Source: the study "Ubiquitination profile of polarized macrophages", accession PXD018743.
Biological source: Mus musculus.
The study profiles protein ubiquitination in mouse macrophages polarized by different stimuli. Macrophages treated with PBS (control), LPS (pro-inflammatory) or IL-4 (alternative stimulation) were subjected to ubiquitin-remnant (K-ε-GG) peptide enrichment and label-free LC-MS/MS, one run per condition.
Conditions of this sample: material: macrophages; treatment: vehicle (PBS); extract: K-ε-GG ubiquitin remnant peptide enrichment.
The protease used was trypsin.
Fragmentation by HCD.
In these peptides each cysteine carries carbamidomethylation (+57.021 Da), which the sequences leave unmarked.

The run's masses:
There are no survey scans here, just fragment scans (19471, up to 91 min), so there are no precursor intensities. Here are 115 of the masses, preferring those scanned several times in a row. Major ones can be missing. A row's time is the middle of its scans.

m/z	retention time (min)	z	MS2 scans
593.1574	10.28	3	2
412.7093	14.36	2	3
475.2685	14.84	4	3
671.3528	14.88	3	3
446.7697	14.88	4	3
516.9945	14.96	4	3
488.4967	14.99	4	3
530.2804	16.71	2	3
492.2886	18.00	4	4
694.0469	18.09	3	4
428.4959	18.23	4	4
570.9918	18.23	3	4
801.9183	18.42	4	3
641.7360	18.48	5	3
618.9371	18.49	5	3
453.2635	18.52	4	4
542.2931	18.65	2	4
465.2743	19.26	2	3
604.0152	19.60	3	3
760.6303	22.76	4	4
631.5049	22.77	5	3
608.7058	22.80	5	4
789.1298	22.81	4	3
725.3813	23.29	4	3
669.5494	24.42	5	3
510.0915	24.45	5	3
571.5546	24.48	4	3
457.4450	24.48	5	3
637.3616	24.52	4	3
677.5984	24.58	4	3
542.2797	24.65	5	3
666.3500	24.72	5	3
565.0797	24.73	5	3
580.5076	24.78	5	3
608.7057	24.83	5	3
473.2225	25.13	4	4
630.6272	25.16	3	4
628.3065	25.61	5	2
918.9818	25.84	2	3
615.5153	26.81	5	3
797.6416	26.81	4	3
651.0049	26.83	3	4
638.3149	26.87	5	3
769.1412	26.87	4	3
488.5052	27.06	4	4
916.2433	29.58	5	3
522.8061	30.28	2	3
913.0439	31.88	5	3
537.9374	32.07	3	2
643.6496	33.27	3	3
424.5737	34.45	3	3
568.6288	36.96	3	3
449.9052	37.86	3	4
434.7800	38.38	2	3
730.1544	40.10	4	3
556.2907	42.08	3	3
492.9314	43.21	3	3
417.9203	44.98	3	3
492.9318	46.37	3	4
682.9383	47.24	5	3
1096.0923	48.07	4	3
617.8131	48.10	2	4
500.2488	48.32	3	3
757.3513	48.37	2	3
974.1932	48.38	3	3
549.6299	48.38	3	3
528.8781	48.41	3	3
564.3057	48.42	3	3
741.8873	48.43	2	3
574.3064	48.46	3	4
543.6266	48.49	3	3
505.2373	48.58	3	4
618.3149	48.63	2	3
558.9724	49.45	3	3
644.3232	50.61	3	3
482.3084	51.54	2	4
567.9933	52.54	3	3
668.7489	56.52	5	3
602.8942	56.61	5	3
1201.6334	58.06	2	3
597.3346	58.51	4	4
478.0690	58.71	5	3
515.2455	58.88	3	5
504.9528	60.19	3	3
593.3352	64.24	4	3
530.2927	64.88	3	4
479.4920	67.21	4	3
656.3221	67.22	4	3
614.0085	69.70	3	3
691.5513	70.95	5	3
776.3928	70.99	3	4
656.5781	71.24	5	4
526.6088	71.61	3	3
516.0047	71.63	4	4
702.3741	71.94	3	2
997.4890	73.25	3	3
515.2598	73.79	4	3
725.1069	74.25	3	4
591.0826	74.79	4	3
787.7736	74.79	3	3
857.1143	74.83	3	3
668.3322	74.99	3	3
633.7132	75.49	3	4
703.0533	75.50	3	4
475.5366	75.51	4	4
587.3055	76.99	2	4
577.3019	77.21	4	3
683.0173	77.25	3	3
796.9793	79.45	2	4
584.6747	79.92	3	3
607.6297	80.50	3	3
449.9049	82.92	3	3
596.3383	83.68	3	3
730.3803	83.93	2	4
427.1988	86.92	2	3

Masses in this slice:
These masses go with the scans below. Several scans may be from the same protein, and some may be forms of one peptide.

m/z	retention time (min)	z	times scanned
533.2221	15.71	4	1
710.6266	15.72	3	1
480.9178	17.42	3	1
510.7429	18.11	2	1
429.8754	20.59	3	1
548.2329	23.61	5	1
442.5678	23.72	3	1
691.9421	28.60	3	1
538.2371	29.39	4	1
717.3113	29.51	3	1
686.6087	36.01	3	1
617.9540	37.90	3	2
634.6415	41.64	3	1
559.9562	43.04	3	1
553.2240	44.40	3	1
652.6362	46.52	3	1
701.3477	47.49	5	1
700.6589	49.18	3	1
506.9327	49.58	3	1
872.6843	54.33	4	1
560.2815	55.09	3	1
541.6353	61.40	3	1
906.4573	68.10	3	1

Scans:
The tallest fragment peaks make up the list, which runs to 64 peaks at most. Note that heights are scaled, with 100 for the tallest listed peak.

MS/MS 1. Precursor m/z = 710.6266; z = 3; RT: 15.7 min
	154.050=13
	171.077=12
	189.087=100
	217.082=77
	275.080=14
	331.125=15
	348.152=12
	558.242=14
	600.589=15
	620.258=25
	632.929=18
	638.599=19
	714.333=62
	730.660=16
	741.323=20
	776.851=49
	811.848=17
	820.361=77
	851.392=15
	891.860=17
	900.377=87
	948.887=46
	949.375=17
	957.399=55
Likeliest peptide: SENCSAK[+114.0429]CNNHGVCNHK (99%)
From: Disintegrin and metalloproteinase domain-containing protein 8 (Adam8, Q05910)
What each peak is: a2 = 189.087; b2 = 217.082; internal-NC = 275.080; b3 = 331.125; y4 = 558.242; y14+++ = 600.589; y10++ = 620.258; y15+++ = 638.599; y6 = 714.333; y11++ = 741.323; y12++ = 776.851; y13-NH3++ = 811.848; y13++ = 820.361; y7 = 851.392; y14-NH3++ = 891.860; y14++ = 900.377; y15-NH3++ = 948.887; y15++ = 957.399

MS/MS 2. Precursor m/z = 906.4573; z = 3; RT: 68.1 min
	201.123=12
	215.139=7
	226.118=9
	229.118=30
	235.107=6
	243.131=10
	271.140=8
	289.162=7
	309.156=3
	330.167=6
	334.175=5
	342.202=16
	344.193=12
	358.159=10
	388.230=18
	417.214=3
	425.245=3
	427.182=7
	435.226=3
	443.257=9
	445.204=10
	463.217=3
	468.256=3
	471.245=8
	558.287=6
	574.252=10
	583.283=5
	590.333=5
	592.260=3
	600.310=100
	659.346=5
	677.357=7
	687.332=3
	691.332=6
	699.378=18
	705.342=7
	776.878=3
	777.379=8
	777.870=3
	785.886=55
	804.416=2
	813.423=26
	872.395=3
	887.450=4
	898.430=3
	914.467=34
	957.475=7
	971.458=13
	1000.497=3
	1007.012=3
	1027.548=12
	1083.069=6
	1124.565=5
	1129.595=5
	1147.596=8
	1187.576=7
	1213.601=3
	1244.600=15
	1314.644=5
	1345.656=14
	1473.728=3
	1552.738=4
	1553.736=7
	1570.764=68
Likeliest peptide: IDLESFVTK[+114.0429]PQTGCLTNVPDVNR (99%)
From: Disintegrin and metalloproteinase domain-containing protein 8 (Adam8, Q05910)
What each peak is: a2 = 201.123; internal-LT = 215.139; internal-PQ = 226.118; b2 = 229.118; internal-SF = 235.107; y2 = 289.162; internal-LES = 330.167; internal-SFV = 334.175; b3 = 342.202; internal-TK[+114.0429] = 344.193; internal-DLE = 358.159; y3 = 388.230; internal-SFVT = 435.226; internal-ESFV = 463.217; internal-K[+114.0429]PQ = 468.256; b4 = 471.245; y5-NH3 = 583.283; internal-FVTK[+114.0429] = 590.333; y5 = 600.310; b6-H2O = 687.332; y6 = 699.378; b6 = 705.342; y14-H2O++ = 776.878; y14-NH3++ = 777.379; y14++ = 785.886; b7 = 804.416; y7 = 813.423; b8-H2O = 887.450; y15-NH3++ = 898.430; y8 = 914.467; y16++ = 957.475; y17++ = 1007.012; y9 = 1027.548; b9-H2O = 1129.595; b9 = 1147.596; y10 = 1187.576; y11 = 1244.600; y12 = 1345.656; y13 = 1473.728; y14-H2O = 1552.738; y14-NH3 = 1553.736; y14 = 1570.764

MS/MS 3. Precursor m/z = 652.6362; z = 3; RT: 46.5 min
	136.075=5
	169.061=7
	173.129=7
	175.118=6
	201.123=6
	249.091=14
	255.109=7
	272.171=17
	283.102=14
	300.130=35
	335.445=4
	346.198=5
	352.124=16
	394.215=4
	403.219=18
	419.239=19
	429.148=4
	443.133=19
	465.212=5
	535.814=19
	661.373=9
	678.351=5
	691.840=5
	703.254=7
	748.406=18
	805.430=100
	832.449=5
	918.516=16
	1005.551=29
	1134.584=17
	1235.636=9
Likeliest peptide: EGGGCIM[+15.9949]TESIGSK[+114.0429]FPR (99%)
From: Disintegrin and metalloproteinase domain-containing protein 8 (Adam8, Q05910)
What each peak is: b2-H2O = 169.061; internal-SI-CO = 173.129; y1 = 175.118; internal-SI = 201.123; internal-M[+15.9949]T = 249.091; y2 = 272.171; b4-H2O = 283.102; y6-H2O++ = 394.215; y6++ = 403.219; y3 = 419.239; b5-H2O = 443.133; y4 = 661.373; y11++ = 691.840; b7-H2O = 703.254; y5 = 748.406; y6 = 805.430; y7 = 918.516; y8 = 1005.551; y9 = 1134.584; y10 = 1235.636

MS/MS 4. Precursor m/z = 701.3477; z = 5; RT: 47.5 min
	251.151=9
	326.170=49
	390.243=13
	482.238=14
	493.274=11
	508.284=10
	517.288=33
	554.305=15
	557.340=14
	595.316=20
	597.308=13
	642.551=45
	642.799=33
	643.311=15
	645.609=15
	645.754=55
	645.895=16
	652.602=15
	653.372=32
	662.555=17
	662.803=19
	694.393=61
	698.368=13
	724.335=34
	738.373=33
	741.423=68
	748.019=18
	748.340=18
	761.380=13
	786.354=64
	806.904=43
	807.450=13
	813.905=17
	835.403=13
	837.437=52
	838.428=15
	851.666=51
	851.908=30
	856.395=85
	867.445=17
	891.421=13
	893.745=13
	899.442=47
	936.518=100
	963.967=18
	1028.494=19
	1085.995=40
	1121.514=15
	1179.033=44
Likeliest peptide: VGSTVHLIEPLDADEEGQHAM[+15.9949]YQAK[+114.0429]HLQQK (80%); or VGSTVHLIEPLDADEEGQHAM[+15.9949]YQAKHLQQK[+114.0429] (10%)
These differ only in where the modification sits.
From: Disintegrin and metalloproteinase domain-containing protein 8 (Adam8, Q05910)
What each peak is (top candidate): internal-HL = 251.151; internal-PLD = 326.170; internal-HLIE = 493.274; b10-H2O++ = 508.284; b10++ = 517.288; y5 = 653.372; b7 = 694.393; y17+++ = 724.335; y11++ = 738.373; y18+++ = 748.019; y19+++ = 786.354; y12++ = 806.904; y21+++ = 856.395; y14-CH4SO++ = 867.445; y14++ = 899.442; b9 = 936.518; y15++ = 963.967; y16++ = 1028.494; y17++ = 1085.995; y18++ = 1121.514; y19++ = 1179.033

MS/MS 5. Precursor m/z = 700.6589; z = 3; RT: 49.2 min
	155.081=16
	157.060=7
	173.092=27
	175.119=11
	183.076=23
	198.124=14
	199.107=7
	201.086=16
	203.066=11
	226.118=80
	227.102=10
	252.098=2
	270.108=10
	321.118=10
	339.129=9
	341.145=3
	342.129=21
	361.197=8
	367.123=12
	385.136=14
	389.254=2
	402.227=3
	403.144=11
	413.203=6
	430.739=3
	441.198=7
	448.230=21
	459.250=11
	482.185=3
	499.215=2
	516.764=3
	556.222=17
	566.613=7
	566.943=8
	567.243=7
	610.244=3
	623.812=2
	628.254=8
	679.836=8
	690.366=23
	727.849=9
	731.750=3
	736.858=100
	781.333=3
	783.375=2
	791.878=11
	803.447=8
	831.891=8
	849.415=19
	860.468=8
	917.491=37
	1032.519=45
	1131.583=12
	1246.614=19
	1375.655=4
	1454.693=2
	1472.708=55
Likeliest peptide: EASDPQPEDVDGGLK[+114.0429]SWR (99%)
From: F-actin-capping protein subunit alpha-1 (Capza1, P47753)
What each peak is: a2 = 173.092; y1 = 175.119; b2-H2O = 183.076; internal-PQ-CO = 198.124; internal-PE-CO = 199.107; b2 = 201.086; internal-SD = 203.066; internal-PQ = 226.118; internal-PE = 227.102; b3-H2O = 270.108; internal-DPQ = 341.145; internal-PED = 342.129; y2 = 361.197; b4-H2O = 385.136; y5++ = 402.227; b4 = 403.144; y6++ = 430.739; internal-PEDV = 441.198; y3 = 448.230; y7++ = 459.250; b5-H2O = 482.185; y8++ = 516.764; internal-PEDVD = 556.222; internal-PQPED = 567.243; b6-H2O = 610.244; y10++ = 623.812; b6 = 628.254; y4 = 690.366; y12-H2O++ = 727.849; y12++ = 736.858; y13-H2O++ = 791.878; y5 = 803.447; y14++ = 849.415; y6 = 860.468; y7 = 917.491; y8 = 1032.519; y9 = 1131.583; y10 = 1246.614; y11 = 1375.655; y12-H2O = 1454.693; y12 = 1472.708

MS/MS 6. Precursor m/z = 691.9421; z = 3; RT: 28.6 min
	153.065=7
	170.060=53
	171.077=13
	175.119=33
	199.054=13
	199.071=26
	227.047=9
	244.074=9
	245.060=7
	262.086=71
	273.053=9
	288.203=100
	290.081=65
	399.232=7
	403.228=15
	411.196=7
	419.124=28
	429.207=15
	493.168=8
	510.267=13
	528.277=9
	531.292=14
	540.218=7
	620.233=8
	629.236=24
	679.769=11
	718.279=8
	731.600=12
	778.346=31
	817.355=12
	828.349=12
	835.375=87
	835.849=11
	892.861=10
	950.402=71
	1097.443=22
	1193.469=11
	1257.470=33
Likeliest peptide: CEEGK[+114.0429]VCM[+15.9949]DGSCQDLR (99%)
From: Disintegrin and metalloproteinase domain-containing protein 8 (Adam8, Q05910)
What each peak is: y1 = 175.119; a2 = 262.086; y2 = 288.203; b2 = 290.081; y3 = 403.228; internal-EGK[+114.0429]-H2O = 411.196; b3 = 419.124; internal-EGK[+114.0429] = 429.207; internal-EGK[+114.0429]V = 528.277; y4 = 531.292; y9-H2O++ = 540.218; b9++ = 620.233; y10++ = 629.236; b5 = 718.279; y6 = 778.346; b6 = 817.355; y13++ = 828.349; y7 = 835.375; y14++ = 892.861; y8 = 950.402; y9 = 1097.443; y10-CH4SO = 1193.469; y10 = 1257.470

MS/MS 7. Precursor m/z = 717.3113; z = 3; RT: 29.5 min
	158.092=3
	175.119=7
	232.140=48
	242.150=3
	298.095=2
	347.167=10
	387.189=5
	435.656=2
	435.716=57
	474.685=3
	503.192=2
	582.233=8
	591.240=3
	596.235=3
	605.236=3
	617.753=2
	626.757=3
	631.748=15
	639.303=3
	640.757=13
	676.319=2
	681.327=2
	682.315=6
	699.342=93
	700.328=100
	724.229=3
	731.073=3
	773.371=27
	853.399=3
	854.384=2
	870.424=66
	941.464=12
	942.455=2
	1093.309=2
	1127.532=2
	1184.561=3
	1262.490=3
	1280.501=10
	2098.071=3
Likeliest peptide: ECHCHK[+114.0429]GWAPPNCVQR (99%)
From: Disintegrin and metalloproteinase domain-containing protein 8 (Adam8, Q05910)
What each peak is: y1-NH3 = 158.092; y1 = 175.119; internal-CH = 298.095; y6++ = 387.189; y7++ = 435.716; b6-H2O++ = 474.685; b7-H2O++ = 503.192; b8-H2O++ = 596.235; b8++ = 605.236; b9-H2O++ = 631.748; b9++ = 640.757; y5 = 676.319; b5 = 724.229; y6 = 773.371; y7-NH3 = 853.399; y7 = 870.424; y8 = 941.464; y9 = 1127.532; y10 = 1184.561; b9-H2O = 1262.490; b9 = 1280.501

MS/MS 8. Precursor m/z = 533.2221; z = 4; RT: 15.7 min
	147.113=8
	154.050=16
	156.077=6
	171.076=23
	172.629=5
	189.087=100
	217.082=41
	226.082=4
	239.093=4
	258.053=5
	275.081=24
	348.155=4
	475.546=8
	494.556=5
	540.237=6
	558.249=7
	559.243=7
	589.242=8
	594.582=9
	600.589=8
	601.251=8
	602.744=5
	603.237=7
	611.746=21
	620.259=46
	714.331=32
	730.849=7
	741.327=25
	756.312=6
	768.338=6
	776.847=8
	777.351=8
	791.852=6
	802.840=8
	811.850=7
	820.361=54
Same neutral mass as scan 1, in a different charge state and at about the same time. Recurring here: scan 1's b2, y4, y6, y10++, y11++, y12++, y13++ and y14+++.
Likeliest peptide: SENCSAK[+114.0429]CNNHGVCNHK (99%)
From: Disintegrin and metalloproteinase domain-containing protein 8 (Adam8, Q05910)
What each peak is: y1 = 147.113; a2 = 189.087; b2 = 217.082; internal-NC = 275.081; y11+++ = 494.556; y9++ = 540.237; y4 = 558.249; y14+++ = 600.589; y10-NH3++ = 611.746; y10++ = 620.259; y6 = 714.331; y11++ = 741.327; y12-NH3++ = 768.338; y12++ = 776.847; y12++ 13C = 777.351; y13-NH3++ = 811.850; y13++ = 820.361

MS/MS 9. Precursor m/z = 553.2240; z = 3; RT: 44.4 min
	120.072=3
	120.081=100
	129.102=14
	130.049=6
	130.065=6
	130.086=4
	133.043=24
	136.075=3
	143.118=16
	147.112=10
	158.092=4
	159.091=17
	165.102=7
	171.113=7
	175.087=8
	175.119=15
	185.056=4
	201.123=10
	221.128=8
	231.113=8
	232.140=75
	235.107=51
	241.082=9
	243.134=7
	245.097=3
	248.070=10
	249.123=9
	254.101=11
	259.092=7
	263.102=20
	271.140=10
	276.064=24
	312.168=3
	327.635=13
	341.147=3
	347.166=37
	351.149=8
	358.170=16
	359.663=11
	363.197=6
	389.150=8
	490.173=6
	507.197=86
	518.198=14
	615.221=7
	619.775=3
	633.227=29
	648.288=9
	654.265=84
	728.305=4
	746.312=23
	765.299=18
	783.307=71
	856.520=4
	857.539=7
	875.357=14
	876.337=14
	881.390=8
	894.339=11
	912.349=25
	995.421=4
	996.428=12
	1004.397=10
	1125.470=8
Likeliest peptide: DK[+114.0429]CDLEEFCDGR (99%)
From: Disintegrin and metalloproteinase domain-containing protein 8 (Adam8, Q05910)
What each peak is: F immonium = 120.081; C(cam) immonium = 133.043; y1-NH3 = 158.092; y1 = 175.119; y2 = 232.140; internal-EE-H2O = 241.082; internal-LE = 243.134; y4-H2O++ = 245.097; internal-CD-CO = 248.070; y4++ = 254.101; internal-EE = 259.092; internal-CD = 276.064; y5++ = 327.635; b2-NH3 = 341.147; y3 = 347.166; b2 = 358.170; internal-CDL = 389.150; y4-NH3 = 490.173; y4 = 507.197; b3 = 518.198; b4-H2O = 615.221; b4 = 633.227; y5 = 654.265; b5-H2O = 728.305; b5 = 746.312; y6-H2O = 765.299; y6 = 783.307; b6 = 875.357; y7-H2O = 894.339; y7 = 912.349; b7 = 1004.397

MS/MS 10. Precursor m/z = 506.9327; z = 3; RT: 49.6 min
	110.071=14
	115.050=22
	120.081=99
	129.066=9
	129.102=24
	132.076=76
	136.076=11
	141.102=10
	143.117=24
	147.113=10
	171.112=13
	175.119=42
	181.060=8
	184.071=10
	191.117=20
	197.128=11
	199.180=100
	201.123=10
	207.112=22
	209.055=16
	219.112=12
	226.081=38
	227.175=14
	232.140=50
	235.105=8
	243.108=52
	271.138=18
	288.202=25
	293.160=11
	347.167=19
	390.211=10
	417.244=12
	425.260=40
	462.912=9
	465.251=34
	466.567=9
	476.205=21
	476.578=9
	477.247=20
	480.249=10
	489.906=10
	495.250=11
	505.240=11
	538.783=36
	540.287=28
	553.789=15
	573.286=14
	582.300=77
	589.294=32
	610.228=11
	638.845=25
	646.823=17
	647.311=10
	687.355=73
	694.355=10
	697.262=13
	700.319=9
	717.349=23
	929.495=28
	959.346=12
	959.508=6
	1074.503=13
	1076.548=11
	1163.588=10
Likeliest peptide: NQISFK[+114.0429]FDHLR (99%)
From: F-actin-capping protein subunit alpha-1 (Capza1, P47753)
What each peak is: H immonium = 110.071; F immonium = 120.081; y1 = 175.119; internal-IS = 201.123; internal-SF-CO = 207.112; b2-NH3 = 226.081; internal-SF = 235.105; b2 = 243.108; y2 = 288.202; internal-FK[+114.0429] = 390.211; y3 = 425.260; y6++ = 465.251; internal-SFK[+114.0429] = 477.247; internal-K[+114.0429]FD = 505.240; y7++ = 538.783; y4 = 540.287; y8++ = 582.300; y9++ = 638.845; y5 = 687.355; y10-NH3++ = 694.355; y6 = 929.495; y8 = 1163.588

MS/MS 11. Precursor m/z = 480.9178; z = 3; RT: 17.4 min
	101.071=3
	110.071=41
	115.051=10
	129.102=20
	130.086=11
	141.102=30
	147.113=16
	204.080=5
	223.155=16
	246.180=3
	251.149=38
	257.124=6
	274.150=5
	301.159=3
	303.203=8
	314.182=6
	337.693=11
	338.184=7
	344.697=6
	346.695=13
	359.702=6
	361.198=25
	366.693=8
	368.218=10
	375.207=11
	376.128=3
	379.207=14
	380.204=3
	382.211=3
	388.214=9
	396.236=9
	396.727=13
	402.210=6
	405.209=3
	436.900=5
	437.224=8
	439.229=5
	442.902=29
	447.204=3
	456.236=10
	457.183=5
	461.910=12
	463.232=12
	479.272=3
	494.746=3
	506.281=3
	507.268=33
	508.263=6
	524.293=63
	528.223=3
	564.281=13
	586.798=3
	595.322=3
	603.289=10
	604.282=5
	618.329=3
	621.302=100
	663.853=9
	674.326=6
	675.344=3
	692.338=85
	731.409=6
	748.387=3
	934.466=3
Likeliest peptide: HLQQK[+114.0429]AGTCGVK (99%)
From: Disintegrin and metalloproteinase domain-containing protein 8 (Adam8, Q05910)
What each peak is: Q immonium = 101.071; H immonium = 110.071; y1-H2O = 129.102; y1-NH3 = 130.086; y1 = 147.113; a2 = 223.155; y2 = 246.180; b2 = 251.149; internal-QQ = 257.124; y3 = 303.203; internal-K[+114.0429]A = 314.182; b3-H2O = 361.198; b5-NH3++ = 366.693; b5++ = 375.207; internal-GTCG = 376.128; b3 = 379.207; b6-NH3++ = 402.210; b7++ = 439.229; y4 = 463.232; a4 = 479.272; b4 = 507.268; y5 = 564.281; y10-H2O++ = 586.798; y6-H2O = 603.289; y6-NH3 = 604.282; y6 = 621.302; y7-H2O = 674.326; y7 = 692.338; y8 = 934.466

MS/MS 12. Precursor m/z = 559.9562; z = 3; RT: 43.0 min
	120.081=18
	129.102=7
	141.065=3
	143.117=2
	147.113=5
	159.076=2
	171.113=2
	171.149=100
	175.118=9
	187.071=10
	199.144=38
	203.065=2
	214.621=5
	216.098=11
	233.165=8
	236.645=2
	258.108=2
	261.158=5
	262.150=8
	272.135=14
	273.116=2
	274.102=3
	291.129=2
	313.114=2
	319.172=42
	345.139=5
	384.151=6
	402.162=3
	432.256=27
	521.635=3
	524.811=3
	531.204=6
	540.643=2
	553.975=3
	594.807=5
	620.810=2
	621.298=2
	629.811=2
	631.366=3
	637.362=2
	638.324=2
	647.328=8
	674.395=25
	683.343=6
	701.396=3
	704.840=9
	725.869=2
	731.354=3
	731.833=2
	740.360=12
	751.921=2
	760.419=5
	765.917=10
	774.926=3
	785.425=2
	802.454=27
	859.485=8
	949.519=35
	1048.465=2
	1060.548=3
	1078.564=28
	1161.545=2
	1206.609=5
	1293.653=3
Likeliest peptide: VVADSQEFQK[+114.0429]LGSR (99%)
From: Disintegrin and metalloproteinase domain-containing protein 8 (Adam8, Q05910)
What each peak is: F immonium = 120.081; internal-VA-CO = 143.117; internal-AD-CO = 159.076; internal-VA = 171.113; a2 = 171.149; y1 = 175.118; internal-AD = 187.071; b2 = 199.144; internal-DS = 203.065; internal-SQ = 216.098; internal-QE = 258.108; y2 = 262.150; internal-ADS = 274.102; y3 = 319.172; internal-SQE = 345.139; internal-ADSQ = 402.162; y4 = 432.256; y9-H2O++ = 594.807; y10-H2O++ = 638.324; y10++ = 647.328; y5 = 674.395; y11++ = 704.840; y12-H2O++ = 731.354; y12++ = 740.360; y6-NH3 = 785.425; y6 = 802.454; y7 = 949.519; y8-H2O = 1060.548; y8 = 1078.564; y9 = 1206.609; y10 = 1293.653

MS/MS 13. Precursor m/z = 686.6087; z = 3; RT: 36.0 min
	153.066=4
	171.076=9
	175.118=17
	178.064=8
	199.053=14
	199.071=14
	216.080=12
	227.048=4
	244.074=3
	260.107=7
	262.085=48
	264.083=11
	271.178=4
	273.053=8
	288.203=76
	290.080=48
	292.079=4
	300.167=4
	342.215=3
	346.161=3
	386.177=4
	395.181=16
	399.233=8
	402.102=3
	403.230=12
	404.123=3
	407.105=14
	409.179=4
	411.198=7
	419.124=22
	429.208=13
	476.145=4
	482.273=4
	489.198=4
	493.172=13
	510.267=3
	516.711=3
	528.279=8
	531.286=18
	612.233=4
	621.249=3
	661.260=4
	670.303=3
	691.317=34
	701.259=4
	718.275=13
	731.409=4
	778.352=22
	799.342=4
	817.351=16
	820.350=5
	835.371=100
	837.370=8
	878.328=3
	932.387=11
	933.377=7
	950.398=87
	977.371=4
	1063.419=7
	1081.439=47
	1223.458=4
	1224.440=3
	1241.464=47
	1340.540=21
Against scan 6, this peptide measures about 16.00 Da lighter. Shared peaks include that scan's b6, y1, y2, y3, y4, y6, y7 and y8. Moved by the same mass, divided by the ion's charge: that scan's b9++ to 612.233, y9 to 1081.439, y10 to 1241.464, y13++ to 820.350.
Likeliest peptide: CEEGK[+114.0429]VCMDGSCQDLR (99%)
From: Disintegrin and metalloproteinase domain-containing protein 8 (Adam8, Q05910)
What each peak is: y1 = 175.118; internal-VC = 260.107; a2 = 262.085; internal-CM-CO = 264.083; y2-NH3 = 271.178; y2 = 288.203; b2 = 290.080; internal-CM = 292.079; internal-GK[+114.0429] = 300.167; internal-K[+114.0429]V = 342.215; y5++ = 346.161; internal-GK[+114.0429]V = 399.233; y3 = 403.230; internal-CQD = 404.123; internal-CMD = 407.105; b6++ = 409.179; internal-EGK[+114.0429]-H2O = 411.198; b3 = 419.124; internal-EGK[+114.0429] = 429.208; b4 = 476.145; b7++ = 489.198; internal-EGK[+114.0429]V = 528.279; y4 = 531.286; b9++ = 612.233; y5 = 691.317; b5-NH3 = 701.259; b5 = 718.275; y6 = 778.352; b6-H2O = 799.342; b6 = 817.351; y13++ = 820.350; y7 = 835.371; y8-H2O = 932.387; y8-NH3 = 933.377; y8 = 950.398; b7 = 977.371; y9-H2O = 1063.419; y9 = 1081.439; b9 = 1223.458; y10-NH3 = 1224.440; y10 = 1241.464; y11 = 1340.540

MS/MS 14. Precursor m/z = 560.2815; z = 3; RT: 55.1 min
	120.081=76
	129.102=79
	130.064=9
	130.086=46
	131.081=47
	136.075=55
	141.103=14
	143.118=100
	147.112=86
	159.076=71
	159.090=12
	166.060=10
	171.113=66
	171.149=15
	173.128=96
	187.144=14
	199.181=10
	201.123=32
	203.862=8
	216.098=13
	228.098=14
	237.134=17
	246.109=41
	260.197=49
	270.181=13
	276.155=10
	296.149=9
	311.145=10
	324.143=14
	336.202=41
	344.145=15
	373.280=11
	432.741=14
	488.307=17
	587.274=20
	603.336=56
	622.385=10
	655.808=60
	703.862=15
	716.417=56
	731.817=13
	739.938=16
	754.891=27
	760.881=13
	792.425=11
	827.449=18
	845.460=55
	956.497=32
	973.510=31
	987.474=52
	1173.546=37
Likeliest peptide: TGSMSK[+114.0429]QELDDILK (99%)
From: Chromodomain-helicase-DNA-binding protein 4 (Chd4, Q6PDQ2)
What each peak is: y1-H2O = 129.102; y1-NH3 = 130.086; a2 = 131.081; y1 = 147.112; b2 = 159.076; y3++ = 187.144; b3-H2O = 228.098; b3 = 246.109; y2 = 260.197; internal-LDD = 344.145; y3 = 373.280; y4 = 488.307; internal-SK[+114.0429]QE = 587.274; y5 = 603.336; y6 = 716.417; y12++ = 760.881; y7-H2O = 827.449; y7 = 845.460; y8-NH3 = 956.497; y8 = 973.510

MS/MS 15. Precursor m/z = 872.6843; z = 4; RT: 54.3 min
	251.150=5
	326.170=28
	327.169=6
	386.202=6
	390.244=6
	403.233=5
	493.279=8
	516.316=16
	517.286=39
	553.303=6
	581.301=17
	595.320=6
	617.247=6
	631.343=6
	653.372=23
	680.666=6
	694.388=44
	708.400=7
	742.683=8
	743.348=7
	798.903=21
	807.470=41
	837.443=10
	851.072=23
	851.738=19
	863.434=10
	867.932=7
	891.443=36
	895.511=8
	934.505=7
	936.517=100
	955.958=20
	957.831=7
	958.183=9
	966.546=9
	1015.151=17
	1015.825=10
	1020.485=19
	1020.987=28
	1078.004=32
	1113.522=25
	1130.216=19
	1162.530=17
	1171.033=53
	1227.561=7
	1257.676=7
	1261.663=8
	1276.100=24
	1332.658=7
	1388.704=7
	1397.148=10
Likeliest peptide: VGSTVHLIEPLDADEEGQHAMYQAK[+114.0429]HLQQK with an M+1 precursor (99%)
From: Disintegrin and metalloproteinase domain-containing protein 8 (Adam8, Q05910)
What each peak is: internal-HL = 251.150; internal-PLD = 326.170; b4-H2O = 327.169; y3-NH3 = 386.202; y3 = 403.233; internal-HLIE = 493.279; y4 = 516.316; b10++ = 517.286; b6 = 581.301; b12++ = 631.343; y5 = 653.372; y16+++ = 680.666; b7 = 694.388; y18+++ = 742.683; y12++ = 798.903; b8 = 807.470; y21+++ = 851.072; precursor-H2O++++ = 867.932; y14++ = 891.443; y6 = 895.511; b9 = 936.517; y15++ = 955.958; y7 = 966.546; y25+++ = 1015.151; y16++ = 1020.485; y16++ 13C = 1020.987; y17++ = 1078.004; y18++ = 1113.522; y19-NH3++ = 1162.530; y19++ = 1171.033; y20++ = 1227.561; y9 = 1257.676; b12 = 1261.663; y21++ = 1276.100; y10 = 1388.704; y23++ = 1397.148

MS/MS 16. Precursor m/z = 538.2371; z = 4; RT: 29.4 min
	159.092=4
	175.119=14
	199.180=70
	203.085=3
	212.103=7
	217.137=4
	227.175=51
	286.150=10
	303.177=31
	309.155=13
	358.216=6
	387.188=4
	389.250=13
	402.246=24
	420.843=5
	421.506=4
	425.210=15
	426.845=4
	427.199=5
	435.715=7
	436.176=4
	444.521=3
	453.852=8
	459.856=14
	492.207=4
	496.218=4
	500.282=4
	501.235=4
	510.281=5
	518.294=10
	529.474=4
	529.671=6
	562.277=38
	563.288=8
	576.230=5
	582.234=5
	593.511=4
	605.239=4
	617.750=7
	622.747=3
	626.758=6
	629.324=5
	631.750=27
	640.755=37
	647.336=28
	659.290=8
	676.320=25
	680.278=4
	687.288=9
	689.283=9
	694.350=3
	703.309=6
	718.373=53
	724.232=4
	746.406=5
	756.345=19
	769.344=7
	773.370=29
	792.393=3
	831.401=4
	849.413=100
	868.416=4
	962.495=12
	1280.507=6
The same neutral mass as scan 7, at another charge and at about the same time. Recurring here: scan 7's b8++, b9, b9++, y1, y5, y6, y6++ and y7++.
Likeliest peptide: ECHCHK[+114.0429]GWAPPNCVQR (99%)
From: Disintegrin and metalloproteinase domain-containing protein 8 (Adam8, Q05910)
What each peak is: W immonium = 159.092; y1 = 175.119; y2-NH3 = 286.150; y2 = 303.177; internal-PPN = 309.155; y6++ = 387.188; y3 = 402.246; y7-NH3++ = 427.199; y7++ = 435.715; b10+++ = 459.856; b11+++ = 492.207; y4 = 562.277; b8++ = 605.239; b9-H2O++ = 631.750; b9++ = 640.755; y5-NH3 = 659.290; y5 = 676.320; b10-H2O++ = 680.278; b10++ = 689.283; b5 = 724.232; y6-NH3 = 756.345; y6 = 773.370; b9 = 1280.507

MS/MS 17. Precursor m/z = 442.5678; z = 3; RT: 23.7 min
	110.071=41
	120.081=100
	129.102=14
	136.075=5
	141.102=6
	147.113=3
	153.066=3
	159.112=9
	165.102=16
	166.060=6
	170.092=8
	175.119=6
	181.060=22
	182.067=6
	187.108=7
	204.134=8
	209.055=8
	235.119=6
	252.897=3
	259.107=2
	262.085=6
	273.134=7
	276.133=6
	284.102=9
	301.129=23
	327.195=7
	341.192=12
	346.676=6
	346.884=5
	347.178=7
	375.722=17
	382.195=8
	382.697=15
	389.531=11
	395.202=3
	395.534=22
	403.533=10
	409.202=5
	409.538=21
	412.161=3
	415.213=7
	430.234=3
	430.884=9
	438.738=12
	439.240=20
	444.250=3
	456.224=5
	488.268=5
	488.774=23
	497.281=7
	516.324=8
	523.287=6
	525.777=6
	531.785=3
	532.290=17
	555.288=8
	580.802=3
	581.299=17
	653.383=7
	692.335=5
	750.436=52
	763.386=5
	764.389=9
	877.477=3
Likeliest peptide: FQYHPHVK[+114.0429]R (99%)
From: DDB1- and CUL4-associated factor 13 (Dcaf13, Q6PAC3)
What each peak is: H immonium = 110.071; F immonium = 120.081; Y immonium = 136.075; y1 = 175.119; b2-NH3 = 259.107; b2 = 276.133; y4++ = 327.195; y5++ = 375.722; y6++ = 444.250; y3 = 516.324; y7++ = 525.777; y8-NH3++ = 581.299; y4 = 653.383; y5 = 750.436

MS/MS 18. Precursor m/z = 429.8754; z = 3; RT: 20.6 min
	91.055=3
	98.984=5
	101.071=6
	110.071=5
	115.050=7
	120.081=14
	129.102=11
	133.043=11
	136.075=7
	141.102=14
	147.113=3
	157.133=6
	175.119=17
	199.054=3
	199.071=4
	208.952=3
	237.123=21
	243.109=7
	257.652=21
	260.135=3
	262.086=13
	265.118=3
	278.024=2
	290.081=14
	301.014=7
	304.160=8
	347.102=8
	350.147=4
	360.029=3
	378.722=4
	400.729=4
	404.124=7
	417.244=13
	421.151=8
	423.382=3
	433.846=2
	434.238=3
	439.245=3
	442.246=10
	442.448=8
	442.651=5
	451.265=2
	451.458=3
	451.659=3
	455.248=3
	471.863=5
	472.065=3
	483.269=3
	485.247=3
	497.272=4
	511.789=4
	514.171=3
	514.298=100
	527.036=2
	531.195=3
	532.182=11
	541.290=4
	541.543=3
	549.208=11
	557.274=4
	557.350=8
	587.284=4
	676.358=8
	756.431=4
Likeliest peptide: CEGGQK[+114.0429]PLER (99%)
From: Disintegrin and metalloproteinase domain-containing protein 8 (Adam8, Q05910)
What each peak is: Q immonium = 101.071; internal-GG = 115.050; a1 = 133.043; y1 = 175.119; internal-GGQ = 243.109; y4++ = 257.652; a2 = 262.086; b2 = 290.081; y2 = 304.160; b3 = 347.102; y5++ = 378.722; b4 = 404.124; y3 = 417.244; y6-NH3++ = 434.238; internal-GGQK[+114.0429] = 485.247; y4-NH3 = 497.272; b5-H2O = 514.171; y4 = 514.298; b5 = 532.182; y5 = 756.431

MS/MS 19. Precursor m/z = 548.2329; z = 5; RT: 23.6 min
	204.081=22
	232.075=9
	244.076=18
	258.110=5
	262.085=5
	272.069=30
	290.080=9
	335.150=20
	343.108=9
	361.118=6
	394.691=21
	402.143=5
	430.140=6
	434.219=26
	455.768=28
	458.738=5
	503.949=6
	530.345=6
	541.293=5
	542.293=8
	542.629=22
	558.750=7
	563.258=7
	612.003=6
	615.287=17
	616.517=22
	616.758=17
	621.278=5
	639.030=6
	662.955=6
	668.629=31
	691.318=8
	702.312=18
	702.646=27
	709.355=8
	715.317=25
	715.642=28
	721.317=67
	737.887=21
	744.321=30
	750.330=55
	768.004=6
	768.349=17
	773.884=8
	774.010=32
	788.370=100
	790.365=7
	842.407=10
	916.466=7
Likeliest peptide: GAECASGTCCHECK[+114.0429]VKPAGEVCR (98%)
From: Disintegrin and metalloproteinase domain-containing protein 8 (Adam8, Q05910)
What each peak is: internal-CA-CO = 204.081; internal-CA = 232.075; internal-TC-H2O = 244.076; b3 = 258.110; internal-TC = 262.085; internal-EC-H2O = 272.069; internal-EC = 290.080; y2 = 335.150; internal-AEC-H2O = 343.108; internal-AEC = 361.118; y7++ = 394.691; y3 = 434.219; y8++ = 458.738; y4 = 563.258; y14+++ = 615.287; y15+++ = 668.629; y6 = 691.318; y16+++ = 702.312; y16+++ 13C = 702.646; y11++ = 709.355; y17+++ = 721.317; y18+++ = 750.330; y12++ = 773.884; y19+++ = 774.010; y7 = 788.370; y13++ = 842.407; y8 = 916.466

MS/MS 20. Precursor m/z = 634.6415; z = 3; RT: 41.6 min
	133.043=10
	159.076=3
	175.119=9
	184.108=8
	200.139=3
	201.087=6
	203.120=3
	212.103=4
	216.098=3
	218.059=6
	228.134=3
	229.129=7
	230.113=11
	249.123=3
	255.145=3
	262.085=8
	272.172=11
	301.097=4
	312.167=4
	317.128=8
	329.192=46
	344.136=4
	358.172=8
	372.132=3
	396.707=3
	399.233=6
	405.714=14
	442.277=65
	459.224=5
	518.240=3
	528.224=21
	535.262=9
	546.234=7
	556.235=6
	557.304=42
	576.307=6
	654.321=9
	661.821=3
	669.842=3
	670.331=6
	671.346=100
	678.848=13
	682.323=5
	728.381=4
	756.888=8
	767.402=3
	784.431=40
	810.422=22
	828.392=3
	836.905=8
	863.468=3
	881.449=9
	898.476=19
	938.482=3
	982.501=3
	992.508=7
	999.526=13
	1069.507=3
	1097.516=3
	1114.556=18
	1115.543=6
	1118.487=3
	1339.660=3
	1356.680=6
Likeliest peptide: AGTCGVK[+114.0429]DTNLNDLGPR (99%)
From: Disintegrin and metalloproteinase domain-containing protein 8 (Adam8, Q05910)
What each peak is: C(cam) immonium = 133.043; internal-GT = 159.076; y1 = 175.119; internal-NL-CO = 200.139; b3-H2O = 212.103; internal-TN = 216.098; internal-CG = 218.059; internal-NL = 228.134; b3 = 230.113; y2-NH3 = 255.145; internal-TC = 262.085; y2 = 272.172; y3-NH3 = 312.167; internal-CGV = 317.128; y3 = 329.192; internal-K[+114.0429]D = 358.172; b4-H2O = 372.132; internal-GVK[+114.0429] = 399.233; y4 = 442.277; a6 = 518.240; b6-H2O = 528.224; b6 = 546.234; y5 = 557.304; y6-NH3 = 654.321; y11-H2O++ = 669.842; y11-NH3++ = 670.331; y6 = 671.346; y11++ = 678.848; y12++ = 728.381; y13++ = 756.888; y7-NH3 = 767.402; y7 = 784.431; y14-NH3++ = 828.392; y14++ = 836.905; y8-NH3 = 881.449; y8 = 898.476; y9-NH3 = 982.501; y9 = 999.526; y10-NH3 = 1097.516; y10 = 1114.556; b10 = 1118.487; y11-NH3 = 1339.660; y11 = 1356.680

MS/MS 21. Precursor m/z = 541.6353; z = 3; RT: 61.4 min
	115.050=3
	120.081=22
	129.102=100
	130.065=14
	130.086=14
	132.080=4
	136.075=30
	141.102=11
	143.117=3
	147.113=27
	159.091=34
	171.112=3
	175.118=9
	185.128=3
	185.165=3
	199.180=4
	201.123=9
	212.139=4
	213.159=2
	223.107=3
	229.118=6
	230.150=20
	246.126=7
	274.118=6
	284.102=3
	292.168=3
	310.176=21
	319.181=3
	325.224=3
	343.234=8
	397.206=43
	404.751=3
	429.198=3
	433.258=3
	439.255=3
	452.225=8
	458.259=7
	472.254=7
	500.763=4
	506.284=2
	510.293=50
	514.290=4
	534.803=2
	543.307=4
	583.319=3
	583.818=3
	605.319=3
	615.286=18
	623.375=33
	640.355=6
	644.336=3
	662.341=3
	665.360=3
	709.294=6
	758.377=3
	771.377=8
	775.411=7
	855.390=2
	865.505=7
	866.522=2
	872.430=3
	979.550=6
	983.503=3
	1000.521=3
Likeliest peptide: TKIDWNK[+114.0429]ILSYK (99%)
From: F-actin-capping protein subunit alpha-1 (Capza1, P47753) (or a close relative)
What each peak is: y1-H2O = 129.102; y1-NH3 = 130.086; Y immonium = 136.075; y1 = 147.113; W immonium = 159.091; internal-LS = 201.123; b2-H2O = 212.139; internal-ID = 229.118; b2 = 230.150; y2 = 310.176; b3-H2O = 325.224; b3 = 343.234; y3 = 397.206; y6++ = 433.258; b4 = 458.259; b7++ = 500.763; y4 = 510.293; y8++ = 583.319; y8++ 13C = 583.818; y5 = 623.375; b5 = 644.336; b6 = 758.377; y6 = 865.505; y7 = 979.550; b7-NH3 = 983.503; b7 = 1000.521

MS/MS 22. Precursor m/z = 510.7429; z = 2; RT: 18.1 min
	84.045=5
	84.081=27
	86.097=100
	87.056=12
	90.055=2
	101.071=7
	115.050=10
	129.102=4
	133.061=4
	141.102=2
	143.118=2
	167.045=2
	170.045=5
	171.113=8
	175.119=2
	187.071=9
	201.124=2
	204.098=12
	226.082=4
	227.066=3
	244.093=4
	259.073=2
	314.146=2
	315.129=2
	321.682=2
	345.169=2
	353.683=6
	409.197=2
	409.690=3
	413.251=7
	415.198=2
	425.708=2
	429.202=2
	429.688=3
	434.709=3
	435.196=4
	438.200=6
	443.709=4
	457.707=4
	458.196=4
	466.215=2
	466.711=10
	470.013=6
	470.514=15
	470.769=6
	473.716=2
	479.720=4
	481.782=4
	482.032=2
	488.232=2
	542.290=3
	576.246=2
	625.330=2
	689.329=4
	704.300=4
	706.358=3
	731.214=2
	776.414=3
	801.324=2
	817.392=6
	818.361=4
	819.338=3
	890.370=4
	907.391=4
Likeliest peptide: IGK[+114.0429]EM[+15.9949]QNA (99%)
From: F-actin-capping protein subunit alpha-1 (Capza1, P47753) (or a close relative)
What each peak is: E-H2O immonium = 84.045; L/I immonium = 86.097; N immonium = 87.056; y1 = 90.055; Q immonium = 101.071; a2 = 143.118; b2 = 171.113; y2-NH3 = 187.071; y2 = 204.098; y3-H2O = 314.146; y3-NH3 = 315.129; b5++ = 345.169; b6++ = 409.197; b3 = 413.251; b7-NH3++ = 457.707; b7++ = 466.215; b4 = 542.290; internal-GK[+114.0429]EM[+15.9949] = 576.246; b5-CH4SO = 625.330; b5 = 689.329; b6 = 817.392; y7-NH3 = 890.370; y7 = 907.391

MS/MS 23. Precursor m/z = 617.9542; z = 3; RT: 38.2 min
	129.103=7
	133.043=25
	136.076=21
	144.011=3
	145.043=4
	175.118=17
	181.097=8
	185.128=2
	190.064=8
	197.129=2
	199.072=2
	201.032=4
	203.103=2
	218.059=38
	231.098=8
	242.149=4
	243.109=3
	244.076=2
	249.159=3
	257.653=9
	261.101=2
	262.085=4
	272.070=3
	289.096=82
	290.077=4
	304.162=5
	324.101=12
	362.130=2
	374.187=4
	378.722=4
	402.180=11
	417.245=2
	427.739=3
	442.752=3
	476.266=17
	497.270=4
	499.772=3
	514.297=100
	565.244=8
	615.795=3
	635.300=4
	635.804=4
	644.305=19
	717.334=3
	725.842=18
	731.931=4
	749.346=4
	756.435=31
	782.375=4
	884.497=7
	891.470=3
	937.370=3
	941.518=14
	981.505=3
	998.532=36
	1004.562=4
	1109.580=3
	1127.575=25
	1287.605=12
Compared with scan 18, this peptide measures about 564.24 Da heavier. Recurring here: scan 18's y1, y2, y3, y4, y4++, y5 and y5++.
Likeliest peptide: CGALYCEGGQK[+114.0429]PLER (99%)
From: Disintegrin and metalloproteinase domain-containing protein 8 (Adam8, Q05910)
What each peak is: a1 = 133.043; Y immonium = 136.076; y1 = 175.118; internal-AL = 185.128; a2 = 190.064; b2 = 218.059; internal-GAL = 242.149; internal-GGQ = 243.109; y4++ = 257.653; a3 = 261.101; internal-CE-CO = 262.085; internal-CE-H2O = 272.070; b3 = 289.096; internal-CE = 290.077; y2 = 304.162; internal-YC = 324.101; a4 = 374.187; y5++ = 378.722; b4 = 402.180; y3 = 417.245; y6++ = 442.752; y4-NH3 = 497.270; y8++ = 499.772; y4 = 514.297; b5 = 565.244; y10-H2O++ = 635.300; y10-NH3++ = 635.804; y10++ = 644.305; y11-NH3++ = 717.334; y11++ = 725.842; y5 = 756.435; y12++ = 782.375; y6 = 884.497; y7 = 941.518; y8-NH3 = 981.505; y8 = 998.532; y9-H2O = 1109.580; y9 = 1127.575; y10 = 1287.605

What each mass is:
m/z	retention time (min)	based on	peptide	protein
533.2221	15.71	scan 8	SENCSAK[+114.0429]CNNHGVCNHK	Adam8
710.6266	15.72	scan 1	SENCSAK[+114.0429]CNNHGVCNHK	Adam8
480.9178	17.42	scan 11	HLQQK[+114.0429]AGTCGVK	Adam8
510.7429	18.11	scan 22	IGK[+114.0429]EM[+15.9949]QNA	Capza1 (or a close relative)
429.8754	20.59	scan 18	CEGGQK[+114.0429]PLER	Adam8
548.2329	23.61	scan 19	GAECASGTCCHECK[+114.0429]VKPAGEVCR	Adam8
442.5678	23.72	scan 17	FQYHPHVK[+114.0429]R	Dcaf13
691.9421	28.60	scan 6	CEEGK[+114.0429]VCM[+15.9949]DGSCQDLR	Adam8
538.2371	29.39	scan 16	ECHCHK[+114.0429]GWAPPNCVQR	Adam8
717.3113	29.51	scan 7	ECHCHK[+114.0429]GWAPPNCVQR	Adam8
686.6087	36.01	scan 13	CEEGK[+114.0429]VCMDGSCQDLR	Adam8
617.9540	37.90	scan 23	CGALYCEGGQK[+114.0429]PLER	Adam8
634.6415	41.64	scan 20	AGTCGVK[+114.0429]DTNLNDLGPR	Adam8
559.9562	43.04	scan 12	VVADSQEFQK[+114.0429]LGSR	Adam8
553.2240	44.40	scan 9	DK[+114.0429]CDLEEFCDGR	Adam8
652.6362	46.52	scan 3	EGGGCIM[+15.9949]TESIGSK[+114.0429]FPR	Adam8
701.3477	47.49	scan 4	VGSTVHLIEPLDADEEGQHAM[+15.9949]YQAK[+114.0429]HLQQK (site uncertain)	Adam8
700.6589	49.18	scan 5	EASDPQPEDVDGGLK[+114.0429]SWR	Capza1
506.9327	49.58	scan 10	NQISFK[+114.0429]FDHLR	Capza1
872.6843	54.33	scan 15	VGSTVHLIEPLDADEEGQHAMYQAK[+114.0429]HLQQK with an M+1 precursor	Adam8
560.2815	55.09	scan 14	TGSMSK[+114.0429]QELDDILK	Chd4
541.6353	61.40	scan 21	TKIDWNK[+114.0429]ILSYK	Capza1 (or a close relative)
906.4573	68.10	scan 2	IDLESFVTK[+114.0429]PQTGCLTNVPDVNR	Adam8

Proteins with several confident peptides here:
- Scans 1, 2, 3, 4, 6, 7, 8, 9, 11, 12, 13, 15, 16, 18, 19, 20 and 23: 13 peptides of Disintegrin and metalloproteinase domain-containing protein 8 (Adam8, Q05910). These scans cover residues 131-177, 202-215, 353-369, 377-399, 440-462, 466-477, 546-560, 593-608, 612-628 and 630-645 of its 826 residues.
- Scans 5, 10, 21 and 22: 4 peptides of F-actin-capping protein subunit alpha-1 (Capza1, P47753). These scans cover residues 92-102, 104-121 and 267-286 of its 286 residues. 2 of the peptides could also come from a close relative.